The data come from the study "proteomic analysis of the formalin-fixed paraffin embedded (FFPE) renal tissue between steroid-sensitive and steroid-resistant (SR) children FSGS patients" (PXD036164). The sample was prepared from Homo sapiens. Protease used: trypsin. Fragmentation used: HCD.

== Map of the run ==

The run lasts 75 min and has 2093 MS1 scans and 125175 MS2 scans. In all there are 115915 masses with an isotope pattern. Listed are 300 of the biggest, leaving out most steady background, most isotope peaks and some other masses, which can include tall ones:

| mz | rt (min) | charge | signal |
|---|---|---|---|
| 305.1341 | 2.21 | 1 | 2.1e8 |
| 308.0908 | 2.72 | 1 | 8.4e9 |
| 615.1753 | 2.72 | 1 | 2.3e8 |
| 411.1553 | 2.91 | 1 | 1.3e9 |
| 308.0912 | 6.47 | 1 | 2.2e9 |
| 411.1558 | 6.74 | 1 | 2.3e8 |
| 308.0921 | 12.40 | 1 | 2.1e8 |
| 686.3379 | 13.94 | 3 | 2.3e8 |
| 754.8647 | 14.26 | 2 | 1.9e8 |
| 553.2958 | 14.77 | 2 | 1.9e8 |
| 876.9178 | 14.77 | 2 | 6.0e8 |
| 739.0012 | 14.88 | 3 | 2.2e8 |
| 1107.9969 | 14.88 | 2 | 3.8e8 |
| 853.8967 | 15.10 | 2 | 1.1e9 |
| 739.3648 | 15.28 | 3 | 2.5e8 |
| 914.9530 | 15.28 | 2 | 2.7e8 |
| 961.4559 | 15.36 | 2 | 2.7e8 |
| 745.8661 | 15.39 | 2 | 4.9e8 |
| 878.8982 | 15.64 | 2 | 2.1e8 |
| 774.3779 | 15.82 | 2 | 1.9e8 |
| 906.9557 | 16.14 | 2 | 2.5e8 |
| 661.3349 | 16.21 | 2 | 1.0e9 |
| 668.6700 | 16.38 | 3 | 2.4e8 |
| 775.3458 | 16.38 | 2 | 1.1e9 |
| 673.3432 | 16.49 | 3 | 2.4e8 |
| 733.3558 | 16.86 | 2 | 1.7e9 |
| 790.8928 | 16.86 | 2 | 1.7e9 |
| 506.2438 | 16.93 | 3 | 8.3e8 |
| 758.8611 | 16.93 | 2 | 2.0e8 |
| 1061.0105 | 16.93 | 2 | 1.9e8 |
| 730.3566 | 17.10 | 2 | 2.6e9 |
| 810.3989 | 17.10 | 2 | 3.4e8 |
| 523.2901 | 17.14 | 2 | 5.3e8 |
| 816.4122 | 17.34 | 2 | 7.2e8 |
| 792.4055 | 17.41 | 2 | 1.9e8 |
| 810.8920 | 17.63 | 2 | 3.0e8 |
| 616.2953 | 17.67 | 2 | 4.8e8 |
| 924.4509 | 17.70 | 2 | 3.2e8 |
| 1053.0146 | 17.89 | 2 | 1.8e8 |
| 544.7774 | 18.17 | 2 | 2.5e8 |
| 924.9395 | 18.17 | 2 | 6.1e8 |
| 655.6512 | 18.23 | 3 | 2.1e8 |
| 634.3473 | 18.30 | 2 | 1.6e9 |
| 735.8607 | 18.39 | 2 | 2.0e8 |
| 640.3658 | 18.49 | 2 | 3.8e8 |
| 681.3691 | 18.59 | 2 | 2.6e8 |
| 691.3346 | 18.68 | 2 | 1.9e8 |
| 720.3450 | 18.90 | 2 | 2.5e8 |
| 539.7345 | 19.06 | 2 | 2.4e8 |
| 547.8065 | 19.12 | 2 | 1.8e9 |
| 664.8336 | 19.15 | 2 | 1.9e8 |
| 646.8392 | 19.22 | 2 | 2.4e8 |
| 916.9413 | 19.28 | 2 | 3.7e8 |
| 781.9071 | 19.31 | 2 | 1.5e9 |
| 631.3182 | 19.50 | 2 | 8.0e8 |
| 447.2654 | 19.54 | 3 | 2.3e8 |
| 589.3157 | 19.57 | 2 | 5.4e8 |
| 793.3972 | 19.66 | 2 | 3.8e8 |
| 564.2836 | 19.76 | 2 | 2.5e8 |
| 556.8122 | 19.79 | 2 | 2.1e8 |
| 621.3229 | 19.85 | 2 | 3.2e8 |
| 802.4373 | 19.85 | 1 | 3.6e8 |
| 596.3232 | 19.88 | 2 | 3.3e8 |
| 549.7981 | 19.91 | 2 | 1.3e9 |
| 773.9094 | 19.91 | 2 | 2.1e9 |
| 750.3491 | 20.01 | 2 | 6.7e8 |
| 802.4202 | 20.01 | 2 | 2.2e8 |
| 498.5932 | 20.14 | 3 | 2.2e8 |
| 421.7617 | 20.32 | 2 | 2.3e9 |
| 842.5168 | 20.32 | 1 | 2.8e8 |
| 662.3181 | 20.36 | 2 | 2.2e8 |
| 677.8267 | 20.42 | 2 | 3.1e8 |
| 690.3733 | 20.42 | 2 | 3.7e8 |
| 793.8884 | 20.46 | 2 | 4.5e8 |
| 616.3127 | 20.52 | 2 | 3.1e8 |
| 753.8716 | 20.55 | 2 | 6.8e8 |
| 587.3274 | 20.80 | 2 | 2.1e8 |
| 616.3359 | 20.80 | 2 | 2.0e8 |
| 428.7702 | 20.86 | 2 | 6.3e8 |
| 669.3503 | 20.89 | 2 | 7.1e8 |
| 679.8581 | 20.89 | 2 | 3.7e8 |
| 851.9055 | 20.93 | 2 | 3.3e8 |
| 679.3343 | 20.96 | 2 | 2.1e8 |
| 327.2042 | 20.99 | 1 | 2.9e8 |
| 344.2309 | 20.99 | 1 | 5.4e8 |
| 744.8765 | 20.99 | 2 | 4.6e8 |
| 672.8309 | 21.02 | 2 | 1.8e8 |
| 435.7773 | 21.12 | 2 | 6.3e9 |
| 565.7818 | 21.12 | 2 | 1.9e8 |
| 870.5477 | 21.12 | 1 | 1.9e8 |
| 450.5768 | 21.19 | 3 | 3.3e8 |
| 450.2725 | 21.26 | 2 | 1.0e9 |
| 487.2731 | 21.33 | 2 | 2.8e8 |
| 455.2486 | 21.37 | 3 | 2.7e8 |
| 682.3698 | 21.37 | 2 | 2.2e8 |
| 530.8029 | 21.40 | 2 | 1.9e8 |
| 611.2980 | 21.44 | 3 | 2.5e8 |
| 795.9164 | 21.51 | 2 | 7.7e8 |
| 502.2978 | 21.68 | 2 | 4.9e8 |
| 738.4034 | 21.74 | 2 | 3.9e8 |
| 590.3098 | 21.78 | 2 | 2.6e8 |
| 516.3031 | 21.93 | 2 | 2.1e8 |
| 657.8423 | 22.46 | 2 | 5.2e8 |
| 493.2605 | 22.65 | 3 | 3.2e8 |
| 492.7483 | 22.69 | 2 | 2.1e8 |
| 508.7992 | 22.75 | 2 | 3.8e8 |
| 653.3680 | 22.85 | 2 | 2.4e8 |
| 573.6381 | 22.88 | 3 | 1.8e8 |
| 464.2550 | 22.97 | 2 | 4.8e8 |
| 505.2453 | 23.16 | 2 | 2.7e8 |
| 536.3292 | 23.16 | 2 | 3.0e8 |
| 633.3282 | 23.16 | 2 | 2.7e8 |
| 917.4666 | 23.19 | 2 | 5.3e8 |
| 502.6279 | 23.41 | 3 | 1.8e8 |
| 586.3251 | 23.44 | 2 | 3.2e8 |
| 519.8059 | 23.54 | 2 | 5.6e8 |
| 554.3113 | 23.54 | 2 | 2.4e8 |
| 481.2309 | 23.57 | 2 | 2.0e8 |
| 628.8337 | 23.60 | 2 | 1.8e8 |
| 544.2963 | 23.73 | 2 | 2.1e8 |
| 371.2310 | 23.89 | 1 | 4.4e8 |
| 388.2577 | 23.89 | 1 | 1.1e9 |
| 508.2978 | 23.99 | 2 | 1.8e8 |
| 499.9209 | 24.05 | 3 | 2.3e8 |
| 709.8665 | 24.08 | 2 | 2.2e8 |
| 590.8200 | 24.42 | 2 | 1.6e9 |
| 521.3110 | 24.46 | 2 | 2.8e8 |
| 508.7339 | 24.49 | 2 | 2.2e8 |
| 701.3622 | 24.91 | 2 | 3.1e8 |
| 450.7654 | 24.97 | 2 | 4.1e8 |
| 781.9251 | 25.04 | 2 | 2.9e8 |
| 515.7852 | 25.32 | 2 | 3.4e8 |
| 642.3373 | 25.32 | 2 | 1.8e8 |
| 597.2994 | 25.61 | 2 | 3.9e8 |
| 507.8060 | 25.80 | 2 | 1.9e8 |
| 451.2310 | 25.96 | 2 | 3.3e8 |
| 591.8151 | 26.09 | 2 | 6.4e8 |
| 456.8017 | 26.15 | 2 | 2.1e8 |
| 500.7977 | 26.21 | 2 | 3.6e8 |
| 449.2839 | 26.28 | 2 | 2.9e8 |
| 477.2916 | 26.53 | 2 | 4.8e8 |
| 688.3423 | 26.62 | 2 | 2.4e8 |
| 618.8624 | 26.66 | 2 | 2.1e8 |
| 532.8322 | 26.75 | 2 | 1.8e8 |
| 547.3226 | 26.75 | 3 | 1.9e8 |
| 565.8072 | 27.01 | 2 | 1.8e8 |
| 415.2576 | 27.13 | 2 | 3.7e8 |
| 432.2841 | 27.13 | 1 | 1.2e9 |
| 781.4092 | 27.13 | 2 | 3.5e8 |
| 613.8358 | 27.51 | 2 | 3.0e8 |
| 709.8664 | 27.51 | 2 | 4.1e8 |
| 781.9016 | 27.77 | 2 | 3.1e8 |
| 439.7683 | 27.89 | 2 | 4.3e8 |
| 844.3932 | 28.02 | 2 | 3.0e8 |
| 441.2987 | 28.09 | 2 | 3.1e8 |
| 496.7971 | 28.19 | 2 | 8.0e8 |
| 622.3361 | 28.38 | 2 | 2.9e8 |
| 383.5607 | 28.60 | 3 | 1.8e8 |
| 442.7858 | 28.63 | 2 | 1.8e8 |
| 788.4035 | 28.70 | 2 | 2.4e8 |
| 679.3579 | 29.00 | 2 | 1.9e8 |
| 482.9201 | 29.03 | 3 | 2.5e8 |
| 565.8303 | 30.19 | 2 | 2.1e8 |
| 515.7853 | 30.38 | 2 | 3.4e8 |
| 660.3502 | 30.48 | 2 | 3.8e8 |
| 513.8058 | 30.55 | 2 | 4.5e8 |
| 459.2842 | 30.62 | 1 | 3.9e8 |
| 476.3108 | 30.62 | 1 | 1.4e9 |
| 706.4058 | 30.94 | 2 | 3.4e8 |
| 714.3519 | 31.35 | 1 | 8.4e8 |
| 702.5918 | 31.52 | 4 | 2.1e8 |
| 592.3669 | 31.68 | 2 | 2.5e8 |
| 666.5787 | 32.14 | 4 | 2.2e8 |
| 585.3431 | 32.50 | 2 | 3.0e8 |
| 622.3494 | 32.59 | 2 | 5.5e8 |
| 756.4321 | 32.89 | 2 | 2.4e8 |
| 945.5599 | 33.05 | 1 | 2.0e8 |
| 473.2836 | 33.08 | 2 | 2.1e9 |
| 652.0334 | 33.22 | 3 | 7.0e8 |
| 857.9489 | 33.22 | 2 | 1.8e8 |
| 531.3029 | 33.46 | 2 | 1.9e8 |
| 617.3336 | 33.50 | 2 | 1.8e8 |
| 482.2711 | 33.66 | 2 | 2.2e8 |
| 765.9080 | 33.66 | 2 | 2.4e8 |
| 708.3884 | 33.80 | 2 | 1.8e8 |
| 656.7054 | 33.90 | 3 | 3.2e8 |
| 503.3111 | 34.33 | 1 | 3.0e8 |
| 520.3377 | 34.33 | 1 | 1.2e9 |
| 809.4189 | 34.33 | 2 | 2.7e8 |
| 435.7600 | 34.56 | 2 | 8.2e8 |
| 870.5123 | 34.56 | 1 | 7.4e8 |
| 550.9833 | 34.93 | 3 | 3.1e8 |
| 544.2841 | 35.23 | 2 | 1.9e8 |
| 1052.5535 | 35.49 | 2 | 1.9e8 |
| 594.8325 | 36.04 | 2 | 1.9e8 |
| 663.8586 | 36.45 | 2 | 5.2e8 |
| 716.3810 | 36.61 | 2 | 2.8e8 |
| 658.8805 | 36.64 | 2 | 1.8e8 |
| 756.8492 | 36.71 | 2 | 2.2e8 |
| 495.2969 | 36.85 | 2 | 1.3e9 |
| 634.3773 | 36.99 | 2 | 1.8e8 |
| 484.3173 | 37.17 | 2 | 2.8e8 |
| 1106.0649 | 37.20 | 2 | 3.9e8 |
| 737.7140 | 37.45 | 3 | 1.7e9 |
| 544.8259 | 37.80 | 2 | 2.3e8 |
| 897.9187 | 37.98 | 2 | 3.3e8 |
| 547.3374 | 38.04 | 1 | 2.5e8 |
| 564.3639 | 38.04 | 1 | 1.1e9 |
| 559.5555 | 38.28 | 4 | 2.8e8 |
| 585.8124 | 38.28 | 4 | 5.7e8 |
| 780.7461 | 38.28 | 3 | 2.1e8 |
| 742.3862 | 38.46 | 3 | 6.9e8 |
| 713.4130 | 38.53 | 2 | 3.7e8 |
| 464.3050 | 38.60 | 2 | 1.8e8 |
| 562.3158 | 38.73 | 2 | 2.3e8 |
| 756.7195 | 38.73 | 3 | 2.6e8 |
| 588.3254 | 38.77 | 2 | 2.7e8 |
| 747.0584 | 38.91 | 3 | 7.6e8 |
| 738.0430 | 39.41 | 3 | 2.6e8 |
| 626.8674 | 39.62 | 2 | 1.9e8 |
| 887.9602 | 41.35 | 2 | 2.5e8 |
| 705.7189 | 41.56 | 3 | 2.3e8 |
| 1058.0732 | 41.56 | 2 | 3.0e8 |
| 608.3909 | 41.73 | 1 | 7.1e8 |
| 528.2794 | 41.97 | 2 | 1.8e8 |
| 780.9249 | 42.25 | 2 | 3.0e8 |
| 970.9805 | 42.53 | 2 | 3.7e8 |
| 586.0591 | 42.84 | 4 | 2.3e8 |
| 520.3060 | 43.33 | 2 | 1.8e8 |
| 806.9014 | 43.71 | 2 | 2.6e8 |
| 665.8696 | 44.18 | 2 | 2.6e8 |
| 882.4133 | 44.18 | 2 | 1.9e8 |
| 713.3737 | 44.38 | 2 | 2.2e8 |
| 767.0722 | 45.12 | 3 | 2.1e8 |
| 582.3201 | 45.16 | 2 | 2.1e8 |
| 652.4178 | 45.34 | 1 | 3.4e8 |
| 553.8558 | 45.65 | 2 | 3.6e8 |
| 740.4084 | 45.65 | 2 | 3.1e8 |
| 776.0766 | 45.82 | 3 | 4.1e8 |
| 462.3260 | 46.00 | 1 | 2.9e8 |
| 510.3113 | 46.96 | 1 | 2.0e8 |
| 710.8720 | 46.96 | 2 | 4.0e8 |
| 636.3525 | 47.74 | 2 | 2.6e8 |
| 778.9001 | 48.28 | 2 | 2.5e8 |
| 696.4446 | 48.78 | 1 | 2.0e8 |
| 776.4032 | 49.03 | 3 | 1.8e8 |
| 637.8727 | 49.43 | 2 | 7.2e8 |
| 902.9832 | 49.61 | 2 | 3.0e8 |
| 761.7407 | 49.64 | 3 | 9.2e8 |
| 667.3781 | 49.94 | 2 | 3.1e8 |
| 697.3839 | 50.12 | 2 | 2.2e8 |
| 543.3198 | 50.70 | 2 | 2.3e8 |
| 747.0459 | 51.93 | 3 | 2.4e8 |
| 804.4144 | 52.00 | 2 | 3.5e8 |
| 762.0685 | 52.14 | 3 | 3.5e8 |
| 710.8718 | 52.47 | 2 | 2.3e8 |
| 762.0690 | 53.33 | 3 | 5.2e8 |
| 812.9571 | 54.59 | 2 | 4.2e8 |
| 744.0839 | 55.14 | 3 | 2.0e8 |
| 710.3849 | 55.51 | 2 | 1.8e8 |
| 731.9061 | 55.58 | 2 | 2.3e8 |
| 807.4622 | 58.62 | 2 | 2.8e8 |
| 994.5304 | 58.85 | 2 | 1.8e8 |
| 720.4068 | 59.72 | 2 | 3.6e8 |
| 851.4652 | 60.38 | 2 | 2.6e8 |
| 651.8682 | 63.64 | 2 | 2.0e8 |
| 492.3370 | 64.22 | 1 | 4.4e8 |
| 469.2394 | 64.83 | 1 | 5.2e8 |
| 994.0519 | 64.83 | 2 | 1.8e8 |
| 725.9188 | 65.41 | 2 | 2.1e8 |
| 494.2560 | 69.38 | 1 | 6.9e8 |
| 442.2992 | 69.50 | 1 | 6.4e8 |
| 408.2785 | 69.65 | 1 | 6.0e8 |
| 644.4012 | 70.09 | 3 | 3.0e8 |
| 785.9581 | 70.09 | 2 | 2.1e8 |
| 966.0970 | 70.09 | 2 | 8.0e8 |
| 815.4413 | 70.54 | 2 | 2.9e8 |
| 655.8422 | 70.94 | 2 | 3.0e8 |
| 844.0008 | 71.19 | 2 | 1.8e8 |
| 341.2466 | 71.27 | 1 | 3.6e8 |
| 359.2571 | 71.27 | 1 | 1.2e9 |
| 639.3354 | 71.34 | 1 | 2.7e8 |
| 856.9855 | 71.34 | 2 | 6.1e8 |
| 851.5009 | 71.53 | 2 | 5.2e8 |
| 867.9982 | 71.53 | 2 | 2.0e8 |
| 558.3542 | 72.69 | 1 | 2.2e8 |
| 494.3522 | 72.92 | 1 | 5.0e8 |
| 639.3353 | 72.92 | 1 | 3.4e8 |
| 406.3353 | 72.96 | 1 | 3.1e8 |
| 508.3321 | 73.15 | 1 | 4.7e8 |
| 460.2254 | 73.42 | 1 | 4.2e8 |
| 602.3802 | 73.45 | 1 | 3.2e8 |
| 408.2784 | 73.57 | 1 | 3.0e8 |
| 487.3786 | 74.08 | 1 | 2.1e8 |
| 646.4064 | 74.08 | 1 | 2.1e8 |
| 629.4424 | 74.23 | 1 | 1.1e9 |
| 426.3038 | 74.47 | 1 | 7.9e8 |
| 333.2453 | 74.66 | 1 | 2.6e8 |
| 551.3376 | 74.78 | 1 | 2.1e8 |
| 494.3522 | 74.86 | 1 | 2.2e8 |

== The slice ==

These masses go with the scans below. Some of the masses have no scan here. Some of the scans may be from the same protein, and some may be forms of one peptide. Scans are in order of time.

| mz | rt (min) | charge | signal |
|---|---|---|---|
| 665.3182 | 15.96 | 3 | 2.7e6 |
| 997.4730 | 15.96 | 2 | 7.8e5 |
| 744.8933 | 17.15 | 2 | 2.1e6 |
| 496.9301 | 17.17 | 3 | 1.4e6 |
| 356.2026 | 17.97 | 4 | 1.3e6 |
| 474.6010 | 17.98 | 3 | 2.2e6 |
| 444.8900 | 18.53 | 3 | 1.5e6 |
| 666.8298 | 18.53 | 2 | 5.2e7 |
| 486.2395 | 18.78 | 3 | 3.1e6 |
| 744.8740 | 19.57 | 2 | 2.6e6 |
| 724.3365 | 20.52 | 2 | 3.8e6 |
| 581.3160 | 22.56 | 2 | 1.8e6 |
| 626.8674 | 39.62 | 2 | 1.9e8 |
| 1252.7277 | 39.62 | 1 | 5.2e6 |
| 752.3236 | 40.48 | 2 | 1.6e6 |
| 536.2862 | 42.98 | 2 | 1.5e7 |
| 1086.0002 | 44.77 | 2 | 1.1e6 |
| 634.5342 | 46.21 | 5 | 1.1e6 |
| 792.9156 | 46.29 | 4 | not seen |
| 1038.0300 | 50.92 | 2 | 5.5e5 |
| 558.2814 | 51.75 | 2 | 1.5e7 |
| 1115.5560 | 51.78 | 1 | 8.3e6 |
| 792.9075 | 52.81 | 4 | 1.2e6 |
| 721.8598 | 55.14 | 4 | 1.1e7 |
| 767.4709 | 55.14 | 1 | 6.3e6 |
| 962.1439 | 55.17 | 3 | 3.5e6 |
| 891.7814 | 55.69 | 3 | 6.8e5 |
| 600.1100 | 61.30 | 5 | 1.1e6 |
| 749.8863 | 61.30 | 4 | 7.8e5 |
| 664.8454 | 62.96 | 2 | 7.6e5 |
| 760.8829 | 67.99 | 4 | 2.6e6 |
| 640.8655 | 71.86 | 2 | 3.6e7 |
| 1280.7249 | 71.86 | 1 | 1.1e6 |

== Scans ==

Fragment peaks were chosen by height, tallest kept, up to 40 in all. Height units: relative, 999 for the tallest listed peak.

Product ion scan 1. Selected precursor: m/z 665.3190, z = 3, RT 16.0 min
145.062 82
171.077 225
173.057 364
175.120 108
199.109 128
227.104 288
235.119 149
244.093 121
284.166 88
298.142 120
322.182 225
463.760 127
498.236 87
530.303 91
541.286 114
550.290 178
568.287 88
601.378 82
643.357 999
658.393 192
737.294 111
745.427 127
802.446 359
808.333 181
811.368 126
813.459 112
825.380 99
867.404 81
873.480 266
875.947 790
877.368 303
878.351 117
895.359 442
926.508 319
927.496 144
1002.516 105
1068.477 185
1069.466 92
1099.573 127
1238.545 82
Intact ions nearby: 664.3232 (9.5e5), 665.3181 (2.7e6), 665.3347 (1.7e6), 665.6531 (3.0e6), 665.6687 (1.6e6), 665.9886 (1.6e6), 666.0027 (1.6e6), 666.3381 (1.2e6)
What each peak is: {"601.378": "y7", "658.393": "y8", "745.427": "y9", "802.446": "y10", "873.480": "y11", "1002.516": "y12", "1099.573": "y13", "550.290": "y13²⁺", "235.119": "b2", "737.294": "b8", "808.333": "b9", "895.359": "b10", "541.286": "y13-H2O²⁺", "244.093": "int. GGE", "298.142": "int. PEA"}
Match: HPGGGESDASPEAGSGGGGVALK
Estimated confidence: good
Also possible: none
From: Large neutral amino acids transporter small subunit 2 (SLC7A8, Q9UHI5)

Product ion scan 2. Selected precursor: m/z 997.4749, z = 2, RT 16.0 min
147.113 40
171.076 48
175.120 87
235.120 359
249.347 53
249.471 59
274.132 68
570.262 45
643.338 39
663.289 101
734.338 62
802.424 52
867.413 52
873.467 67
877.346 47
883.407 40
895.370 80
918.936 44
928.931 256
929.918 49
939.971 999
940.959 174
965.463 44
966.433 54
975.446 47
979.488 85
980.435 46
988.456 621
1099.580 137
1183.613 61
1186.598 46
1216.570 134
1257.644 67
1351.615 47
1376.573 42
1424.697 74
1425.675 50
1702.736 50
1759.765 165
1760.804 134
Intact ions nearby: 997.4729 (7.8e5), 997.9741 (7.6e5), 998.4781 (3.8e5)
Same neutral mass as scan 1, at another charge and at about the same time. Recurring here: scan 1's b2, b10, y11 and y13.
What each peak is: {"147.113": "y1", "873.467": "y11", "1099.580": "y13", "1186.598": "y14", "1257.644": "y15", "928.931": "y22²⁺", "235.120": "b2", "895.370": "b10", "274.132": "b3-H2O", "877.346": "b10-H2O", "988.456": "parent-H2O²⁺"}
Match: HPGGGESDASPEAGSGGGGVALK
Estimated confidence: good
Also possible: none
From: Large neutral amino acids transporter small subunit 2 (SLC7A8, Q9UHI5)

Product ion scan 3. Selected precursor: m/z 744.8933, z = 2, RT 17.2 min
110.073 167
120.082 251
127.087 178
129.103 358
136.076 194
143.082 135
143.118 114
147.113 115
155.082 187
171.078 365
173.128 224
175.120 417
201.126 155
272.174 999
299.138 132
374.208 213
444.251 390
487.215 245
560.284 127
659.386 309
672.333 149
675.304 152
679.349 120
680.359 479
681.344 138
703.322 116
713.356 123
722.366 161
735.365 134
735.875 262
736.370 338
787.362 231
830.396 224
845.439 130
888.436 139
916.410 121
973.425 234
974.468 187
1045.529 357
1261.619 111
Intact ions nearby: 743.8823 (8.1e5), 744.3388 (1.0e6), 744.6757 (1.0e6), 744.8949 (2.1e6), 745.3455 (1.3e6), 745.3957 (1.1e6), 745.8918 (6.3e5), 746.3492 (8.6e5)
What each peak is: none made
Match: no peptide assigned

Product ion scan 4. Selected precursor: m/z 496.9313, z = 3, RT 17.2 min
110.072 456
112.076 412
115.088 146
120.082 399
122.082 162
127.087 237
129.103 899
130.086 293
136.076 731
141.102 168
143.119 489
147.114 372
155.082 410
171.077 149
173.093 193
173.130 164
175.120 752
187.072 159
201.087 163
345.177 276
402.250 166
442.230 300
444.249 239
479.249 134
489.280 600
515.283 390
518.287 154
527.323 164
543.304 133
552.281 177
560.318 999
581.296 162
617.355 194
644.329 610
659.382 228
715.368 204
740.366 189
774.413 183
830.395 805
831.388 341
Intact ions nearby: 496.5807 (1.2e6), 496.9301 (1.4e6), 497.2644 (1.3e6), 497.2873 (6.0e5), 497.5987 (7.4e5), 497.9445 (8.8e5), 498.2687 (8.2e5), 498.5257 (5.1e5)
What each peak is: none made
Match: not identified

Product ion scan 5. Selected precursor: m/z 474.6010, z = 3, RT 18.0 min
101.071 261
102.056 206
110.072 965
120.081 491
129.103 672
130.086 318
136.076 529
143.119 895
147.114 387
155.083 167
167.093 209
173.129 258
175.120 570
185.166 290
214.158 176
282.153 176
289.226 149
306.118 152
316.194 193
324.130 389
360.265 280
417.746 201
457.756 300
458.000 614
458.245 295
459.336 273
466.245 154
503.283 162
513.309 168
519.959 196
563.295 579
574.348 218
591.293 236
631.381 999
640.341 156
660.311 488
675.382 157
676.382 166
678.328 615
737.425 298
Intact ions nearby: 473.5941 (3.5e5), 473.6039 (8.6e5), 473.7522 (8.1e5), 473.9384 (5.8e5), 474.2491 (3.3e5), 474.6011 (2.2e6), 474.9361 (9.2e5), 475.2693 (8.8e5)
What each peak is: {"147.114": "y1", "289.226": "y2", "360.265": "y3", "459.336": "y4", "631.381": "y6", "316.194": "y6²⁺", "324.130": "b3", "591.293": "b6", "678.328": "b7", "129.103": "y1-H2O", "130.086": "y1-NH3", "306.118": "b3-H2O", "660.311": "b7-H2O", "563.295": "a6", "155.083": "int. PG", "214.158": "int. AK[Methyl]", "102.056": "imm(E)", "110.072": "imm(H)"}
Match: GEHPGLSIGDVAK[Methyl]K
Estimated confidence: good
Also possible: none
From: High mobility group protein B1 (HMGB1, P09429) (or a close relative)

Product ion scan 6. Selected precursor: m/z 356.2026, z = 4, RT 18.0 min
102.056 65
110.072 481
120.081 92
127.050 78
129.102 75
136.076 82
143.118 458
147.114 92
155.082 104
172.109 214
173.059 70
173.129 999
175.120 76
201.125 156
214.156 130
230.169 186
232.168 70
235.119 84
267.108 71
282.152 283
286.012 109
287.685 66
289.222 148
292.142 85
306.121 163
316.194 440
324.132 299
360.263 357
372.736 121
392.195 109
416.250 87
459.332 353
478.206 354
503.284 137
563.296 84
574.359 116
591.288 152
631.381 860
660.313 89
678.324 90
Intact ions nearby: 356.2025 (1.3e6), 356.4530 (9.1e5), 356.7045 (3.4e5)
The same neutral mass as scan 5, in a different charge state and at about the same time. The peaks in common include scan 5's b6, b7, y1, y2, y3, y4, y6 and y6²⁺.
What each peak is: {"147.114": "y1", "289.222": "y2", "360.263": "y3", "459.332": "y4", "230.169": "y4²⁺", "574.359": "y5", "287.685": "y5²⁺", "631.381": "y6", "316.194": "y6²⁺", "372.736": "y7²⁺", "416.250": "y8²⁺", "324.132": "b3", "478.206": "b5", "591.288": "b6", "678.324": "b7", "129.102": "y1-H2O", "306.121": "b3-H2O", "660.313": "b7-H2O", "563.296": "a6", "155.082": "int. PG", "173.129": "int. LS-CO", "201.125": "int. LS", "214.156": "int. AK[Methyl]", "235.119": "int. HP", "267.108": "int. EH", "292.142": "int. HPG", "102.056": "imm(E)", "110.072": "imm(H)"}
Match: GEHPGLSIGDVAK[Methyl]K
Estimated confidence: fair
Also possible: GEHPGLSIGDVAKK[Methyl] (speculative)
Too few site-determining ions to place the modification firmly.
From: High mobility group protein B1 (HMGB1, P09429) (or a close relative)

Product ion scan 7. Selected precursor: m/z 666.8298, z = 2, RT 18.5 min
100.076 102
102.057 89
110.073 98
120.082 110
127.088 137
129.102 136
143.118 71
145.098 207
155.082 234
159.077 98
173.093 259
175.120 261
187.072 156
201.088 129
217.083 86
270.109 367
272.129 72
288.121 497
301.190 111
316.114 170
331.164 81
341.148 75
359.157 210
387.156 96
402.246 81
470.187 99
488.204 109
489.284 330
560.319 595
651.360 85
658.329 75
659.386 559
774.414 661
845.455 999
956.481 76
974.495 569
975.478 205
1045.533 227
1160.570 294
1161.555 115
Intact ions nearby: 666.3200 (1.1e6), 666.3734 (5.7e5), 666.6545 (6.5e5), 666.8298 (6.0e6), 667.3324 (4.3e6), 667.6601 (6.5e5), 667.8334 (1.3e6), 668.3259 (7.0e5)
What each peak is: {"175.120": "y1", "402.246": "y3", "489.284": "y4", "560.319": "y5", "659.386": "y6", "774.414": "y7", "845.455": "y8", "974.495": "y9", "1045.533": "y10", "1160.570": "y11", "173.093": "b2", "288.121": "b3", "359.157": "b4", "488.204": "b5", "956.481": "y9-H2O", "155.082": "b2-H2O", "270.109": "b3-H2O", "341.148": "b4-H2O", "470.187": "b5-H2O", "145.098": "a2", "331.164": "a4", "159.077": "int. AS", "187.072": "int. DA", "201.088": "int. AE", "217.083": "int. TD", "316.114": "int. DAE", "387.156": "int. DAEA", "102.057": "imm(E)"}
Match: ATDAEADVASLNR
Estimated confidence: firm
Also possible: none
From: Tropomyosin alpha-1 chain (TPM1, P09493) (or a close relative)

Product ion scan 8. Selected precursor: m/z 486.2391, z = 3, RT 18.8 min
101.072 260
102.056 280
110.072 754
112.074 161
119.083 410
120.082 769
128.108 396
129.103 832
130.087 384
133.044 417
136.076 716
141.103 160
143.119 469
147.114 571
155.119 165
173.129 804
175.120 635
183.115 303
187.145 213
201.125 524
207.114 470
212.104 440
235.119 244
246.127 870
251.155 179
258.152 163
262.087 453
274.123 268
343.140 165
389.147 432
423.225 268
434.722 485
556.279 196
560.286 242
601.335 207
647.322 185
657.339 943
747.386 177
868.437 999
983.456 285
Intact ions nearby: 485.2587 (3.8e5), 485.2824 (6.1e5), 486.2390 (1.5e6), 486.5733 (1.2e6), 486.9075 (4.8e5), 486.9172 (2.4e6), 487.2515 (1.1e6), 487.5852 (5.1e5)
What each peak is: {"147.114": "y1", "423.225": "y3", "560.286": "y4", "657.339": "y5", "868.437": "y7", "434.722": "y7²⁺", "983.456": "y8", "201.125": "b2", "129.103": "y1-H2O", "130.087": "y1-NH3", "183.115": "b2-H2O", "173.129": "a2", "212.104": "int. PN", "235.119": "int. PH", "246.127": "int. C[Carbamidomethyl]L-CO", "262.087": "int. TC[Carbamidomethyl]", "274.123": "int. C[Carbamidomethyl]L", "102.056": "imm(E)", "110.072": "imm(H)", "120.082": "imm(F)", "133.044": "imm(C(cam))"}
Match: VTC[Carbamidomethyl]LDPNPHFEK
Estimated confidence: firm
Also possible: none
From: Thiol S-methyltransferase TMT1B (TMT1B, Q6UX53)

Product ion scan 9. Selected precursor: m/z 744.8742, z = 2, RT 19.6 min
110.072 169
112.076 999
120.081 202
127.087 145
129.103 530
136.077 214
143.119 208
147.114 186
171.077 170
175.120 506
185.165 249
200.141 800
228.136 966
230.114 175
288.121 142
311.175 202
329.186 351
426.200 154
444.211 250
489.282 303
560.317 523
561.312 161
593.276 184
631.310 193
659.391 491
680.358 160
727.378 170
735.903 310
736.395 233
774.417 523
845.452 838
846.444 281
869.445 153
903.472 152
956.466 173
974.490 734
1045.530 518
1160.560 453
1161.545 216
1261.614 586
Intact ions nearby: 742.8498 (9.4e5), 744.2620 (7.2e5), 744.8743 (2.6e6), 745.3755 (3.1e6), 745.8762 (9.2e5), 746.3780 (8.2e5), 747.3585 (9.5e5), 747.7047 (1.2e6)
Against scan 7, this peptide measures about 156.09 Da heavier. Recurring here: scan 7's y4, y5, y6, y7, y8, y9, y10 and y11. Moved by the same mass: that scan's b2 to 329.186 (b3 here), b3 to 444.211 (b4 here).
What each peak is: {"175.120": "y1", "489.282": "y4", "560.317": "y5", "659.391": "y6", "774.417": "y7", "845.452": "y8", "974.490": "y9", "1045.530": "y10", "1160.560": "y11", "1261.614": "y12", "631.310": "y12²⁺", "228.136": "b2", "329.186": "b3", "444.211": "b4", "311.175": "b3-H2O", "426.200": "b4-H2O", "129.103": "a1", "200.141": "a2", "288.121": "int. ATD"}
Match: K[Formyl]ATDAEADVASLNR
Estimated confidence: good
Also possible: none
From: Tropomyosin alpha-1 chain (TPM1, P09493) (or a close relative)

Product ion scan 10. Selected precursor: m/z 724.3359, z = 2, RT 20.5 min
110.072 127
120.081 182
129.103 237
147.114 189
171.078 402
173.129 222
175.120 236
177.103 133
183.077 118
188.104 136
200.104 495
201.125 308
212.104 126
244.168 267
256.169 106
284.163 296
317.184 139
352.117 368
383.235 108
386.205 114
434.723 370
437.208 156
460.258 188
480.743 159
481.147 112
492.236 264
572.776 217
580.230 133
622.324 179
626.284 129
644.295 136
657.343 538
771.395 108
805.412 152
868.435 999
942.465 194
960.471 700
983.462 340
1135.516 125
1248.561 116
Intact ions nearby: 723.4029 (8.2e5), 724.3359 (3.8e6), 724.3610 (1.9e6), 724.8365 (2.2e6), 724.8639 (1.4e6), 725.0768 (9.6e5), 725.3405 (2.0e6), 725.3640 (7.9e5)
Compared with scan 8, this peptide measures about 9.04 Da lighter. Recurring here: scan 8's b2, y1, y5, y7, y7²⁺ and y8.
What each peak is: {"147.114": "y1", "657.343": "y5", "771.395": "y6", "868.435": "y7", "434.723": "y7²⁺", "983.462": "y8", "492.236": "y8²⁺", "201.125": "b2", "352.117": "b3", "580.230": "b5", "129.103": "y1-H2O", "173.129": "a2", "212.104": "int. PN", "110.072": "imm(H)", "120.081": "imm(F)"}
Match: VTC[Trioxidation]LDPNPHFEK
Estimated confidence: good
Also possible: none
From: Thiol S-methyltransferase TMT1B (TMT1B, Q6UX53)

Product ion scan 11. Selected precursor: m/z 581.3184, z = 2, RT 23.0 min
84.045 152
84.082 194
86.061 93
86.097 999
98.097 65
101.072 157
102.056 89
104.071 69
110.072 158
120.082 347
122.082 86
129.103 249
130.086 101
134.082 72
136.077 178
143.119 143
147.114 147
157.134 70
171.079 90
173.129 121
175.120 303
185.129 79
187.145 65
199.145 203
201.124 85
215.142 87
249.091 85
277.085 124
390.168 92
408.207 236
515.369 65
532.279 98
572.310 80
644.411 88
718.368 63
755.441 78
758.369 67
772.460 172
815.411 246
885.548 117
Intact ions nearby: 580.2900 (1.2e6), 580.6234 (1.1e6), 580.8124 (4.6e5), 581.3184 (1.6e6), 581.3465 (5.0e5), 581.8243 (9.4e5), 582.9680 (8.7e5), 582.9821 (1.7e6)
What each peak is: {"147.114": "y1", "644.411": "y5", "772.460": "y6", "885.548": "y7", "277.085": "b2", "390.168": "b3", "129.103": "y1-H2O", "130.086": "y1-NH3", "755.441": "y6-NH3", "249.091": "a2", "572.310": "parent-H2O²⁺", "84.045": "imm(E-H2O)", "84.082": "imm(K-NH3)", "86.097": "imm(L/I)", "101.072": "imm(Q)", "102.056": "imm(E)"}
Match: M[Oxidation]ELQE[Methyl]IQLK
Estimated confidence: tentative
Also possible: M[Oxidation]EIQE[Methyl]IQLK (tentative)
Leucine and isoleucine cannot be told apart here.
From: Tropomyosin alpha-1 chain (TPM1, P09493) (or a close relative)

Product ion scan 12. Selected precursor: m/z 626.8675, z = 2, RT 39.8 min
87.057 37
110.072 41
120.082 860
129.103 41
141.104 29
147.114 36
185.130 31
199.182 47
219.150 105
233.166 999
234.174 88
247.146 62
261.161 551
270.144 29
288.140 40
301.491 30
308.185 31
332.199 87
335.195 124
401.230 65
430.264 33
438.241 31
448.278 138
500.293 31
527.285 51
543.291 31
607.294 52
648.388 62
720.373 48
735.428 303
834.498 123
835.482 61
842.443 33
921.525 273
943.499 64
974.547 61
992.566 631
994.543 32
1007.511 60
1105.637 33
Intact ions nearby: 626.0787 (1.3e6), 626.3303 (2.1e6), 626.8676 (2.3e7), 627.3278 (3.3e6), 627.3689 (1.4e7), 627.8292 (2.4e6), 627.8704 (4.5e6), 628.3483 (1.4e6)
What each peak is: {"147.114": "y1", "335.195": "y3", "448.278": "y4", "648.388": "y6", "735.428": "y7", "834.498": "y8", "921.525": "y9", "992.566": "y10", "261.161": "b2", "332.199": "b3", "129.103": "y1-H2O", "430.264": "y4-H2O", "974.547": "y10-H2O", "500.293": "b5-H2O", "233.166": "a2", "185.130": "int. LA", "120.082": "imm(F)"}
Match: FLASVSTVLTSK
Estimated confidence: firm
Also possible: none
From: Hemoglobin subunit alpha (HBA1, P69905) (or a close relative)

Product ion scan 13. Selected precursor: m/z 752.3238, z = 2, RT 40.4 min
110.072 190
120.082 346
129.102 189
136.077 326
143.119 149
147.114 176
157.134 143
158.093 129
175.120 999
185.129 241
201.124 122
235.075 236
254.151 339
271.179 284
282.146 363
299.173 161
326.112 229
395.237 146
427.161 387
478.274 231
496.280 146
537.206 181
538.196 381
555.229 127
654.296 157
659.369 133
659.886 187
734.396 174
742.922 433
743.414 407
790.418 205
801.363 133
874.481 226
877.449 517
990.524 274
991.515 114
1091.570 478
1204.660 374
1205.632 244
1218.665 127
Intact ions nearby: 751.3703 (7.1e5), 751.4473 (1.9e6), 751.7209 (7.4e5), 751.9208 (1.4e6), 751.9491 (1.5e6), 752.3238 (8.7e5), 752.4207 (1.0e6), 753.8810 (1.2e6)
What each peak is: {"175.120": "y1", "326.112": "y2", "427.161": "y3", "555.229": "y4", "654.296": "y5", "801.363": "y6", "235.075": "b2", "158.093": "y1-NH3", "537.206": "y4-H2O", "538.196": "b5-H2O", "120.082": "imm(F)", "136.077": "imm(Y)"}
Match: M[Oxidation]SSYAFFVQTC[Trioxidation]R
Estimated confidence: good
Also possible: none
From: High mobility group protein B1 (HMGB1, P09429) (or a close relative)

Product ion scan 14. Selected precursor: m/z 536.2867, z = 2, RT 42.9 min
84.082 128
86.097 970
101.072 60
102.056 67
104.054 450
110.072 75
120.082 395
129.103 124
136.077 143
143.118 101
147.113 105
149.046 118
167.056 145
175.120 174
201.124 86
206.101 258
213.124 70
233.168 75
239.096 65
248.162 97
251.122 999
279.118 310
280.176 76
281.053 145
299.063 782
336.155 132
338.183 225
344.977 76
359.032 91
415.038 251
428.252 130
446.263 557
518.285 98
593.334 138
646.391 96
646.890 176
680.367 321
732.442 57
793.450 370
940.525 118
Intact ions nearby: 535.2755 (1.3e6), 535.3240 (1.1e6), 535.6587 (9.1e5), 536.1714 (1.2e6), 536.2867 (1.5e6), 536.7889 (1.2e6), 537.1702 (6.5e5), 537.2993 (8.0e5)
What each peak is: {"147.113": "y1", "248.162": "y2", "446.263": "y4", "593.334": "y5", "680.367": "y6", "793.450": "y7", "940.525": "y8", "279.118": "b2", "129.103": "y1-H2O", "428.252": "y4-H2O", "251.122": "a2", "201.124": "int. LS", "84.082": "imm(K-NH3)", "86.097": "imm(L/I)", "104.054": "imm(M)", "120.082": "imm(F)"}
Match: MFLSFPTTK
Estimated confidence: firm
Also possible: none
From: Hemoglobin subunit alpha (HBA1, P69905) (or a close relative)

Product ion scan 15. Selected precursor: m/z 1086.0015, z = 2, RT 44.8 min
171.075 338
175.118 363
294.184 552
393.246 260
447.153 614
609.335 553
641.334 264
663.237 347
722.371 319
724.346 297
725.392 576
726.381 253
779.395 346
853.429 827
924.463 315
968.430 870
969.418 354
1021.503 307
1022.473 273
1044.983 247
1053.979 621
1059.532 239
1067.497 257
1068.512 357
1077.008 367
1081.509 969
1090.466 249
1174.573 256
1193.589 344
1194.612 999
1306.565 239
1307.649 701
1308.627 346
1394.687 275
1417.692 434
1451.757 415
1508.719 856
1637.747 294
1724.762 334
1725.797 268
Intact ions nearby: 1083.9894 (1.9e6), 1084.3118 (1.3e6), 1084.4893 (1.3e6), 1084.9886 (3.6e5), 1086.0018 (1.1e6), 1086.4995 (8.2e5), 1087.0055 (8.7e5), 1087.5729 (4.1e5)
What each peak is: {"294.184": "y2", "393.246": "y3", "609.335": "y5", "724.346": "y6", "968.430": "y8", "1081.509": "y9", "1194.612": "y10", "1307.649": "y11", "1394.687": "y12", "726.381": "y13²⁺", "1508.719": "y14", "447.153": "b4", "663.237": "b6", "1090.466": "b11"}
Match: PSM[Oxidation]DSEGGSLLLDEDSEVFK
Estimated confidence: fair
Also possible: P[Oxidation]SMDSEGGSLLLDEDSEVFK (speculative)
Too few site-determining ions to place the modification firmly.
From: PDZ and LIM domain protein 2 (PDLIM2, Q96JY6)

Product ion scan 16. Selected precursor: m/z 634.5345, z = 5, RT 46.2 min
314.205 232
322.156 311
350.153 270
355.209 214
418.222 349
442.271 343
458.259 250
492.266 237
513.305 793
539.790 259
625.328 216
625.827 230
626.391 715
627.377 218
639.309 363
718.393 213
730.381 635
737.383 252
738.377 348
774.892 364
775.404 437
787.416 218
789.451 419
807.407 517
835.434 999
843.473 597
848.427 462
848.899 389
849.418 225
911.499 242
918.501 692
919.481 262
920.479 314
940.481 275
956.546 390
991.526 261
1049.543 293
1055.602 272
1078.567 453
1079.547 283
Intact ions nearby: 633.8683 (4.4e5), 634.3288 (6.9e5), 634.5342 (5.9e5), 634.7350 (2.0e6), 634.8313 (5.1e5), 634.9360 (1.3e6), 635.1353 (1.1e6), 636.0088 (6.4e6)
What each peak is: {"355.209": "y3", "492.266": "y4", "807.407": "y7", "920.479": "y8", "991.526": "y9", "1078.567": "y10", "539.790": "y10²⁺", "737.383": "y14²⁺", "442.271": "b4", "513.305": "b5", "626.391": "b6", "774.892": "b15²⁺", "848.427": "b16²⁺"}
Match: K[Dimethyl]VADALTNAVAHVDDM[Oxidation]PNALSALSDLHAHK
Estimated confidence: speculative
Also possible: none
From: Hemoglobin subunit alpha (HBA1, P69905) (or a close relative), if the peptide is right

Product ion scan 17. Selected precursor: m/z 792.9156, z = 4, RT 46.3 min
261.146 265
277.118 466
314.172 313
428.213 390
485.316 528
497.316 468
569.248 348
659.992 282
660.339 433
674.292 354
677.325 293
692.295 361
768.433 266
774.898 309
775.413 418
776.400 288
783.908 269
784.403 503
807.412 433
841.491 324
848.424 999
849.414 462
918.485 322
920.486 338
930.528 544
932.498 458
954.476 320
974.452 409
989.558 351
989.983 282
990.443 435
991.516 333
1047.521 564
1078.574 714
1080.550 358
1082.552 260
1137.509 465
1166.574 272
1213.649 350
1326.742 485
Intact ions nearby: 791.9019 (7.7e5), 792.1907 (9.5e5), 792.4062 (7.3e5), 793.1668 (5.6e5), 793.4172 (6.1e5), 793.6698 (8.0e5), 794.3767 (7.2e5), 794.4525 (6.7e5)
What each peak is: {"807.412": "y7", "920.486": "y8", "991.516": "y9", "1078.574": "y10", "841.491": "b8", "774.898": "b15²⁺", "848.424": "b16²⁺", "659.992": "b19³⁺", "1080.550": "b21-H2O²⁺"}
Match: K[Dimethyl]VADALTNAVAHVDDM[Oxidation]PNALSALSDLHAHK
Estimated confidence: speculative
Also possible: none
From: Hemoglobin subunit alpha (HBA1, P69905) (or a close relative), if the peptide is right

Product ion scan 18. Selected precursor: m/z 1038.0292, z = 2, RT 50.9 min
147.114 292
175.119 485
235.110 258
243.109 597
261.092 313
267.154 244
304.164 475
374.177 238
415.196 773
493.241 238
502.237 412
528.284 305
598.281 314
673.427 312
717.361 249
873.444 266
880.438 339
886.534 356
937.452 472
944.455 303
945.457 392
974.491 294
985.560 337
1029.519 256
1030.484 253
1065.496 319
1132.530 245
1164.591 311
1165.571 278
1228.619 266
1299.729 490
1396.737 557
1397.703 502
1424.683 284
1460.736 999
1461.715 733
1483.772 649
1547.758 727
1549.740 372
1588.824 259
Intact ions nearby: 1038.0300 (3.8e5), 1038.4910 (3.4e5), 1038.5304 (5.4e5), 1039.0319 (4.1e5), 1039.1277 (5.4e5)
What each peak is: {"147.114": "y1", "717.361": "y5", "880.438": "y6", "937.452": "y7", "1065.496": "y8", "1164.591": "y9", "1460.736": "y12", "1547.758": "y13", "415.196": "b4", "528.284": "b5", "1396.737": "y12-CH4SO", "1483.772": "y13-CH4SO", "598.281": "b6-NH3", "1029.519": "parent-NH3²⁺"}
Match: ATNQISPAQVQGYFM[Oxidation]LYK
Estimated confidence: firm
Also possible: none
From: Mitochondrial chaperone BCS1 (BCS1L, Q9Y276)

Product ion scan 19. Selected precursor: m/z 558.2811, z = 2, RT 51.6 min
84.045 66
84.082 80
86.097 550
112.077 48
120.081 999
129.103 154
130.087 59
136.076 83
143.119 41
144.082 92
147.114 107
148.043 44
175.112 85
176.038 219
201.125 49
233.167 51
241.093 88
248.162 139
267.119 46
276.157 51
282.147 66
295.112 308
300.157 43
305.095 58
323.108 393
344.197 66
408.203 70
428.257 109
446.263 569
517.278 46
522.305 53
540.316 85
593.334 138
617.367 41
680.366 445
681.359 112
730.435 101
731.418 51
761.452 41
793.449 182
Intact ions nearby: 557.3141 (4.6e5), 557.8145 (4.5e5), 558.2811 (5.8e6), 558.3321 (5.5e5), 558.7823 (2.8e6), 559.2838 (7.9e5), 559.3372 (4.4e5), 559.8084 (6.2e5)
Compared with scan 14, this peptide measures about 43.99 Da heavier. The peaks in common include that scan's y1, y2, y4, y5, y6 and y7. Moved by the same mass: scan 14's b2 to 323.108.
What each peak is: {"147.114": "y1", "248.162": "y2", "446.263": "y4", "593.334": "y5", "680.366": "y6", "793.449": "y7", "176.038": "b1", "323.108": "b2", "129.103": "y1-H2O", "130.087": "y1-NH3", "428.257": "y4-H2O", "305.095": "b2-H2O", "148.043": "a1", "295.112": "a2", "201.125": "int. LS", "282.147": "int. PTT-H2O", "300.157": "int. PTT", "84.082": "imm(K-NH3)", "86.097": "imm(L/I)", "120.081": "imm(F)"}
Match: [Formyl]-M[Oxidation]FLSFPTTK
Estimated confidence: good
Also possible: none
From: Hemoglobin subunit alpha (HBA1, P69905) (or a close relative)

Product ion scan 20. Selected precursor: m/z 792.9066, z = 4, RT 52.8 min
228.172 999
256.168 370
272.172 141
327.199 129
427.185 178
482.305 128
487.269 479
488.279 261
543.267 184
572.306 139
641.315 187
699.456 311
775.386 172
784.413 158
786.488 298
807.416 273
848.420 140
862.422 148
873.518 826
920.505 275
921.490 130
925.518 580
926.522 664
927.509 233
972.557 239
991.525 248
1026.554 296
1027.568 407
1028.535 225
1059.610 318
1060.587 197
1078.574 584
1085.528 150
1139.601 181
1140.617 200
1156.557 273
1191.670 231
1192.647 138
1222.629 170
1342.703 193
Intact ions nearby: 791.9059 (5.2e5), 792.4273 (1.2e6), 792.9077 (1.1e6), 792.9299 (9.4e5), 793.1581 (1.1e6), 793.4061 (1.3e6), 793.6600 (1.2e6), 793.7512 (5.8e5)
What each peak is: {"807.416": "y7", "920.505": "y8", "991.525": "y9", "1078.574": "y10", "1191.670": "y11", "256.168": "b2", "327.199": "b3", "848.420": "b16²⁺", "487.269": "y9-H2O²⁺", "228.172": "a2"}
Match: K[Formyl]VADALTNAVAHVDDM[Oxidation]PNALSALSDLHAHK
Estimated confidence: speculative
Also possible: none
From: Hemoglobin subunit alpha (HBA1, P69905) (or a close relative), if the peptide is right

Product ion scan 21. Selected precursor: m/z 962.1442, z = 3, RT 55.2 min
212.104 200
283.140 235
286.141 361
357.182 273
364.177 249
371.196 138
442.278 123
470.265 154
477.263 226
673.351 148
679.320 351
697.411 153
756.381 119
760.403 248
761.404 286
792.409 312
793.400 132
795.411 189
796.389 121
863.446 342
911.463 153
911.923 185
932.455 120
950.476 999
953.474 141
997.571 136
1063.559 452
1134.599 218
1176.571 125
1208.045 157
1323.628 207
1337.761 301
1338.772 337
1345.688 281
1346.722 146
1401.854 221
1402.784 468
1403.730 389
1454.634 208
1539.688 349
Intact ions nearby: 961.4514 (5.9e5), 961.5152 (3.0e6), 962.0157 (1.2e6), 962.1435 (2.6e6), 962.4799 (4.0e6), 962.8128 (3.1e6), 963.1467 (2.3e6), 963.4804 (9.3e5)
What each peak is: {"364.177": "y3", "477.263": "y4", "679.320": "y6", "792.409": "y7", "863.446": "y8", "950.476": "y9", "1134.599": "y11", "1345.688": "y13", "673.351": "y13²⁺", "286.141": "b3", "357.182": "b4", "470.265": "b5", "756.381": "b8", "1063.559": "b11", "1539.688": "b15", "932.455": "y9-H2O", "212.104": "int. PN", "283.140": "int. PNA", "371.196": "int. ADAL"}
Match: VADALTNAVAHVDDM[Oxidation]PNALSALSDLHAH
Estimated confidence: good
Also possible: none
From: Hemoglobin subunit alpha (HBA1, P69905) (or a close relative)

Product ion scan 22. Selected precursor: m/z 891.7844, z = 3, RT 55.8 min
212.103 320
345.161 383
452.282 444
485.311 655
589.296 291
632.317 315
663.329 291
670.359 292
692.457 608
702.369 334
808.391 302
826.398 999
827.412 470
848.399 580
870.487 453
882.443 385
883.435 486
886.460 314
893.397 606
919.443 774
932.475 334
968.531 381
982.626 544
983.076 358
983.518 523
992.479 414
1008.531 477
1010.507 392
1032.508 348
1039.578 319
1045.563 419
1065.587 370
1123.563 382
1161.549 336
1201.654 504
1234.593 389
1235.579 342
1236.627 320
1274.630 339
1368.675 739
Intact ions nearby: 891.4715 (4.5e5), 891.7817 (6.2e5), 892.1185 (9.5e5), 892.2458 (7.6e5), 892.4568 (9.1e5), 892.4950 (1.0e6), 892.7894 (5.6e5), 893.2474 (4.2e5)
What each peak is: none made
Match: unknown

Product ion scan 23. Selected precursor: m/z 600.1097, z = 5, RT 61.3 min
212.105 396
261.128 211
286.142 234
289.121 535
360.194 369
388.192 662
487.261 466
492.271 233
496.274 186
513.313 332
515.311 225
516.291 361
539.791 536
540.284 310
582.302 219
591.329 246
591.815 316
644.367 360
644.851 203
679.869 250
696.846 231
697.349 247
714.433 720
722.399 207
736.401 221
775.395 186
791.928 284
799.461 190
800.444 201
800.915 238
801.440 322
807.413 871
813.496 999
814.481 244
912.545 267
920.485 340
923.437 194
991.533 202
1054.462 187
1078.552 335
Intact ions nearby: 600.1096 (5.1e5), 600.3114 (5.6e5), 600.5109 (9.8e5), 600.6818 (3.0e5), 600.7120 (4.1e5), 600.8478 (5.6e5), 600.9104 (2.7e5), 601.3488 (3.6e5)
What each peak is: {"492.271": "y4", "807.413": "y7", "920.485": "y8", "991.533": "y9", "496.274": "y9²⁺", "1078.552": "y10", "539.791": "y10²⁺", "360.194": "y10³⁺", "286.142": "b3", "696.846": "b14²⁺", "487.261": "y9-H2O²⁺", "679.869": "y13-H2O²⁺", "697.349": "b14²⁺ isotope"}
Match: VADALTNAVAHVDDMPNALSALSDLHAHK
Estimated confidence: good
Also possible: none
From: Hemoglobin subunit alpha (HBA1, P69905) (or a close relative)

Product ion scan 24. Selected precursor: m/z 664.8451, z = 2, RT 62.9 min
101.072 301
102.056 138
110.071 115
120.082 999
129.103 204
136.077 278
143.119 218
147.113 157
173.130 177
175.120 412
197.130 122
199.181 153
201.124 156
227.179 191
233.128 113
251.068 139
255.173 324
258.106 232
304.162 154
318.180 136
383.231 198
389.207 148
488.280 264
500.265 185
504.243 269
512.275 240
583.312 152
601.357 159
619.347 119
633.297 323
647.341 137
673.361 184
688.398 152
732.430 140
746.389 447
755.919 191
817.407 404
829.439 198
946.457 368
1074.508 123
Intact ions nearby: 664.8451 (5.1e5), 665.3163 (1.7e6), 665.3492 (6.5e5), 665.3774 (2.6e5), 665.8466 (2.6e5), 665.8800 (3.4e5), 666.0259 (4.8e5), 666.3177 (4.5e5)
What each peak is: {"175.120": "y1", "304.162": "y2", "504.243": "y4", "817.407": "y7", "946.457": "y8", "1074.508": "y9", "255.173": "b2", "383.231": "b3", "512.275": "b4", "583.312": "b5", "227.179": "a2", "101.072": "imm(Q)", "102.056": "imm(E)"}
Match: [Formyl]-LLQEALEAEER
Estimated confidence: good
Also possible: none
From: PDZ and LIM domain protein 2 (PDLIM2, Q96JY6)

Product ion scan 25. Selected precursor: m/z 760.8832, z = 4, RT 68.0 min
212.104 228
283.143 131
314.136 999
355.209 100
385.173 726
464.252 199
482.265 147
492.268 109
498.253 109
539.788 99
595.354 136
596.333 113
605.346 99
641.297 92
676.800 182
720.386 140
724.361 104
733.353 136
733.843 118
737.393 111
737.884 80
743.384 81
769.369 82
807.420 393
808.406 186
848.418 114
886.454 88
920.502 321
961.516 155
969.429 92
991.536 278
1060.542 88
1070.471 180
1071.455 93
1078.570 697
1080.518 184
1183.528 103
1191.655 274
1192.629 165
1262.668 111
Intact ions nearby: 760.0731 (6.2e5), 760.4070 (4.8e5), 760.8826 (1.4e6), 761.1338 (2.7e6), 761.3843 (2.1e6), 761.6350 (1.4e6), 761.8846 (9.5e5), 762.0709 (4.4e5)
Compared with scan 23, this peptide measures about 43.99 Da heavier. Shared peaks include scan 23's y4, y7, y8, y9, y10 and y10²⁺.
What each peak is: {"355.209": "y3", "492.268": "y4", "605.346": "y5", "720.386": "y6", "807.420": "y7", "920.502": "y8", "991.536": "y9", "1078.570": "y10", "539.788": "y10²⁺", "1191.655": "y11", "596.333": "y11²⁺", "1262.668": "y12", "737.393": "y14²⁺", "848.418": "y24³⁺", "314.136": "b3", "385.173": "b4", "498.253": "b5", "1060.542": "y10-H2O", "212.104": "int. PN", "283.143": "int. PNA"}
Match: [Formyl]-VADALTNAVAHVDDM[Oxidation]PNALSALSDLHAHK
Estimated confidence: good
Also possible: none
From: Hemoglobin subunit alpha (HBA1, P69905) (or a close relative)

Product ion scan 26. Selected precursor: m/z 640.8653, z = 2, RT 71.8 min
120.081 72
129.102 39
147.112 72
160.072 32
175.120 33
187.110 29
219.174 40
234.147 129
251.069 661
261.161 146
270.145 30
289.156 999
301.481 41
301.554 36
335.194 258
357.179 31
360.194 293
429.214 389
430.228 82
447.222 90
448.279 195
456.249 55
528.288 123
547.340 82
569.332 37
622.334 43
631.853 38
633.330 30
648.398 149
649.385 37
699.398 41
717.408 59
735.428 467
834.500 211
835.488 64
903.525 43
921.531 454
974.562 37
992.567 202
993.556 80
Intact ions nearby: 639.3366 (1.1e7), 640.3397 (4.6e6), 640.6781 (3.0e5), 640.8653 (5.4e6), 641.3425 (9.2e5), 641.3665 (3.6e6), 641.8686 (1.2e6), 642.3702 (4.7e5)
Against scan 12, the neutral mass is about 28.00 Da heavier. The peaks in common include scan 12's y1, y3, y4, y6, y7, y8, y9 and y10. Moved by the same mass: scan 12's b2 to 289.156, b3 to 360.194.
What each peak is: {"147.112": "y1", "234.147": "y2", "335.194": "y3", "448.279": "y4", "547.340": "y5", "648.398": "y6", "735.428": "y7", "834.500": "y8", "921.531": "y9", "992.567": "y10", "289.156": "b2", "360.194": "b3", "447.222": "b4", "633.330": "b6", "129.102": "y1-H2O", "717.408": "y7-H2O", "903.525": "y9-H2O", "974.562": "y10-H2O", "429.214": "b4-H2O", "528.288": "b5-H2O", "261.161": "a2", "631.853": "parent-H2O²⁺", "187.110": "int. SV", "120.081": "imm(F)"}
Match: [Formyl]-FLASVSTVLTSK
Estimated confidence: good
Also possible: none
From: Hemoglobin subunit alpha (HBA1, P69905) (or a close relative)

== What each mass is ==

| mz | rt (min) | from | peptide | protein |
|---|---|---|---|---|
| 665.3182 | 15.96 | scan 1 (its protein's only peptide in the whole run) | HPGGGESDASPEAGSGGGGVALK | SLC7A8 (rests on one peptide) |
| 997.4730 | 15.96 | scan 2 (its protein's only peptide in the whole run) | HPGGGESDASPEAGSGGGGVALK | SLC7A8 (rests on one peptide) |
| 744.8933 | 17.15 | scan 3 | no label | - |
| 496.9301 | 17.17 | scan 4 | no label | - |
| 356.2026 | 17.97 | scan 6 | GEHPGLSIGDVAK[Methyl]K (site uncertain) | HMGB1 (or a close relative) |
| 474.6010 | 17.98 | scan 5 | GEHPGLSIGDVAK[Methyl]K | HMGB1 (or a close relative) |
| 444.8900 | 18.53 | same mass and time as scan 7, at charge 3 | ATDAEADVASLNR | TPM1 (or a close relative) |
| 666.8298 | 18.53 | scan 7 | ATDAEADVASLNR | TPM1 (or a close relative) |
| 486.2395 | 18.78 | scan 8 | VTC[Carbamidomethyl]LDPNPHFEK | TMT1B |
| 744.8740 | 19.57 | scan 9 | K[Formyl]ATDAEADVASLNR | TPM1 (or a close relative) |
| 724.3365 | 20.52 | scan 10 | VTC[Trioxidation]LDPNPHFEK | TMT1B |
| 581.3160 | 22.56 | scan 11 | M[Oxidation]ELQE[Methyl]IQLK (I or L uncertain) | TPM1 (or a close relative) |
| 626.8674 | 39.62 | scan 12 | FLASVSTVLTSK | HBA1 (or a close relative) |
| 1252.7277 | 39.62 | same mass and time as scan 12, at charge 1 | FLASVSTVLTSK | HBA1 (or a close relative) |
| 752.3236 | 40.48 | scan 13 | M[Oxidation]SSYAFFVQTC[Trioxidation]R | HMGB1 (or a close relative) |
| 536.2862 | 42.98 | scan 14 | MFLSFPTTK | HBA1 (or a close relative) |
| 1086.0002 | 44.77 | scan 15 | PSM[Oxidation]DSEGGSLLLDEDSEVFK (site uncertain) | PDLIM2 |
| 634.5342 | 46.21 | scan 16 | K[Dimethyl]VADALTNAVAHVDDM[Oxidation]PNALSALSDLHAHK (only a guess) | HBA1 (or a close relative), if the peptide is right |
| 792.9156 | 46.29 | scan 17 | K[Dimethyl]VADALTNAVAHVDDM[Oxidation]PNALSALSDLHAHK (only a guess) | HBA1 (or a close relative), if the peptide is right |
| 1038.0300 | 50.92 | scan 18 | ATNQISPAQVQGYFM[Oxidation]LYK | BCS1L |
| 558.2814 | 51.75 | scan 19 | [Formyl]-M[Oxidation]FLSFPTTK | HBA1 (or a close relative) |
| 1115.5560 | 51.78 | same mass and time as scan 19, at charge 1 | [Formyl]-M[Oxidation]FLSFPTTK | HBA1 (or a close relative) |
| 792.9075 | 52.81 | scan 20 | K[Formyl]VADALTNAVAHVDDM[Oxidation]PNALSALSDLHAHK (only a guess) | HBA1 (or a close relative), if the peptide is right |
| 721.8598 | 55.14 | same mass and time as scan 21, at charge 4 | VADALTNAVAHVDDM[Oxidation]PNALSALSDLHAH | HBA1 (or a close relative) |
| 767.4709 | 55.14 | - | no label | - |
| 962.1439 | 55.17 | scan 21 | VADALTNAVAHVDDM[Oxidation]PNALSALSDLHAH | HBA1 (or a close relative) |
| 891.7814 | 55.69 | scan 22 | no label | - |
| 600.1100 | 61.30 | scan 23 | VADALTNAVAHVDDMPNALSALSDLHAHK | HBA1 (or a close relative) |
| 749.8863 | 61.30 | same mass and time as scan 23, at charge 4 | VADALTNAVAHVDDMPNALSALSDLHAHK | HBA1 (or a close relative) |
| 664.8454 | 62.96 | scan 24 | [Formyl]-LLQEALEAEER | PDLIM2 |
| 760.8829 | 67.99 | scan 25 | [Formyl]-VADALTNAVAHVDDM[Oxidation]PNALSALSDLHAHK | HBA1 (or a close relative) |
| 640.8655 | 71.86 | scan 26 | [Formyl]-FLASVSTVLTSK | HBA1 (or a close relative) |
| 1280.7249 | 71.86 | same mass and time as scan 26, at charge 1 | [Formyl]-FLASVSTVLTSK | HBA1 (or a close relative) |

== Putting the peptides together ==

- Scans 5, 6 and 13: 2 peptides of High mobility group protein B1 (HMGB1, P09429). These scans cover residues 13-24 and 115-128 of its 215 residues. Each could also come from a close relative.
- Scans 7, 9 and 11: 3 peptides of Tropomyosin alpha-1 chain (TPM1, P09493). These scans cover residues 77-90 and 141-149 of its 284 residues. Each could also come from a close relative.
- Scans 12, 14, 19, 21, 23, 25 and 26: 4 peptides of Hemoglobin subunit alpha (HBA1, P69905). These scans cover residues 33-41, 63-91 and 129-140 of its 142 residues. Scans 16, 17 and 20 may belong here too.
- Scans 15 and 24: 2 peptides of PDZ and LIM domain protein 2 (PDLIM2, Q96JY6). These scans cover residues 205-224 and 244-254 of its 352 residues.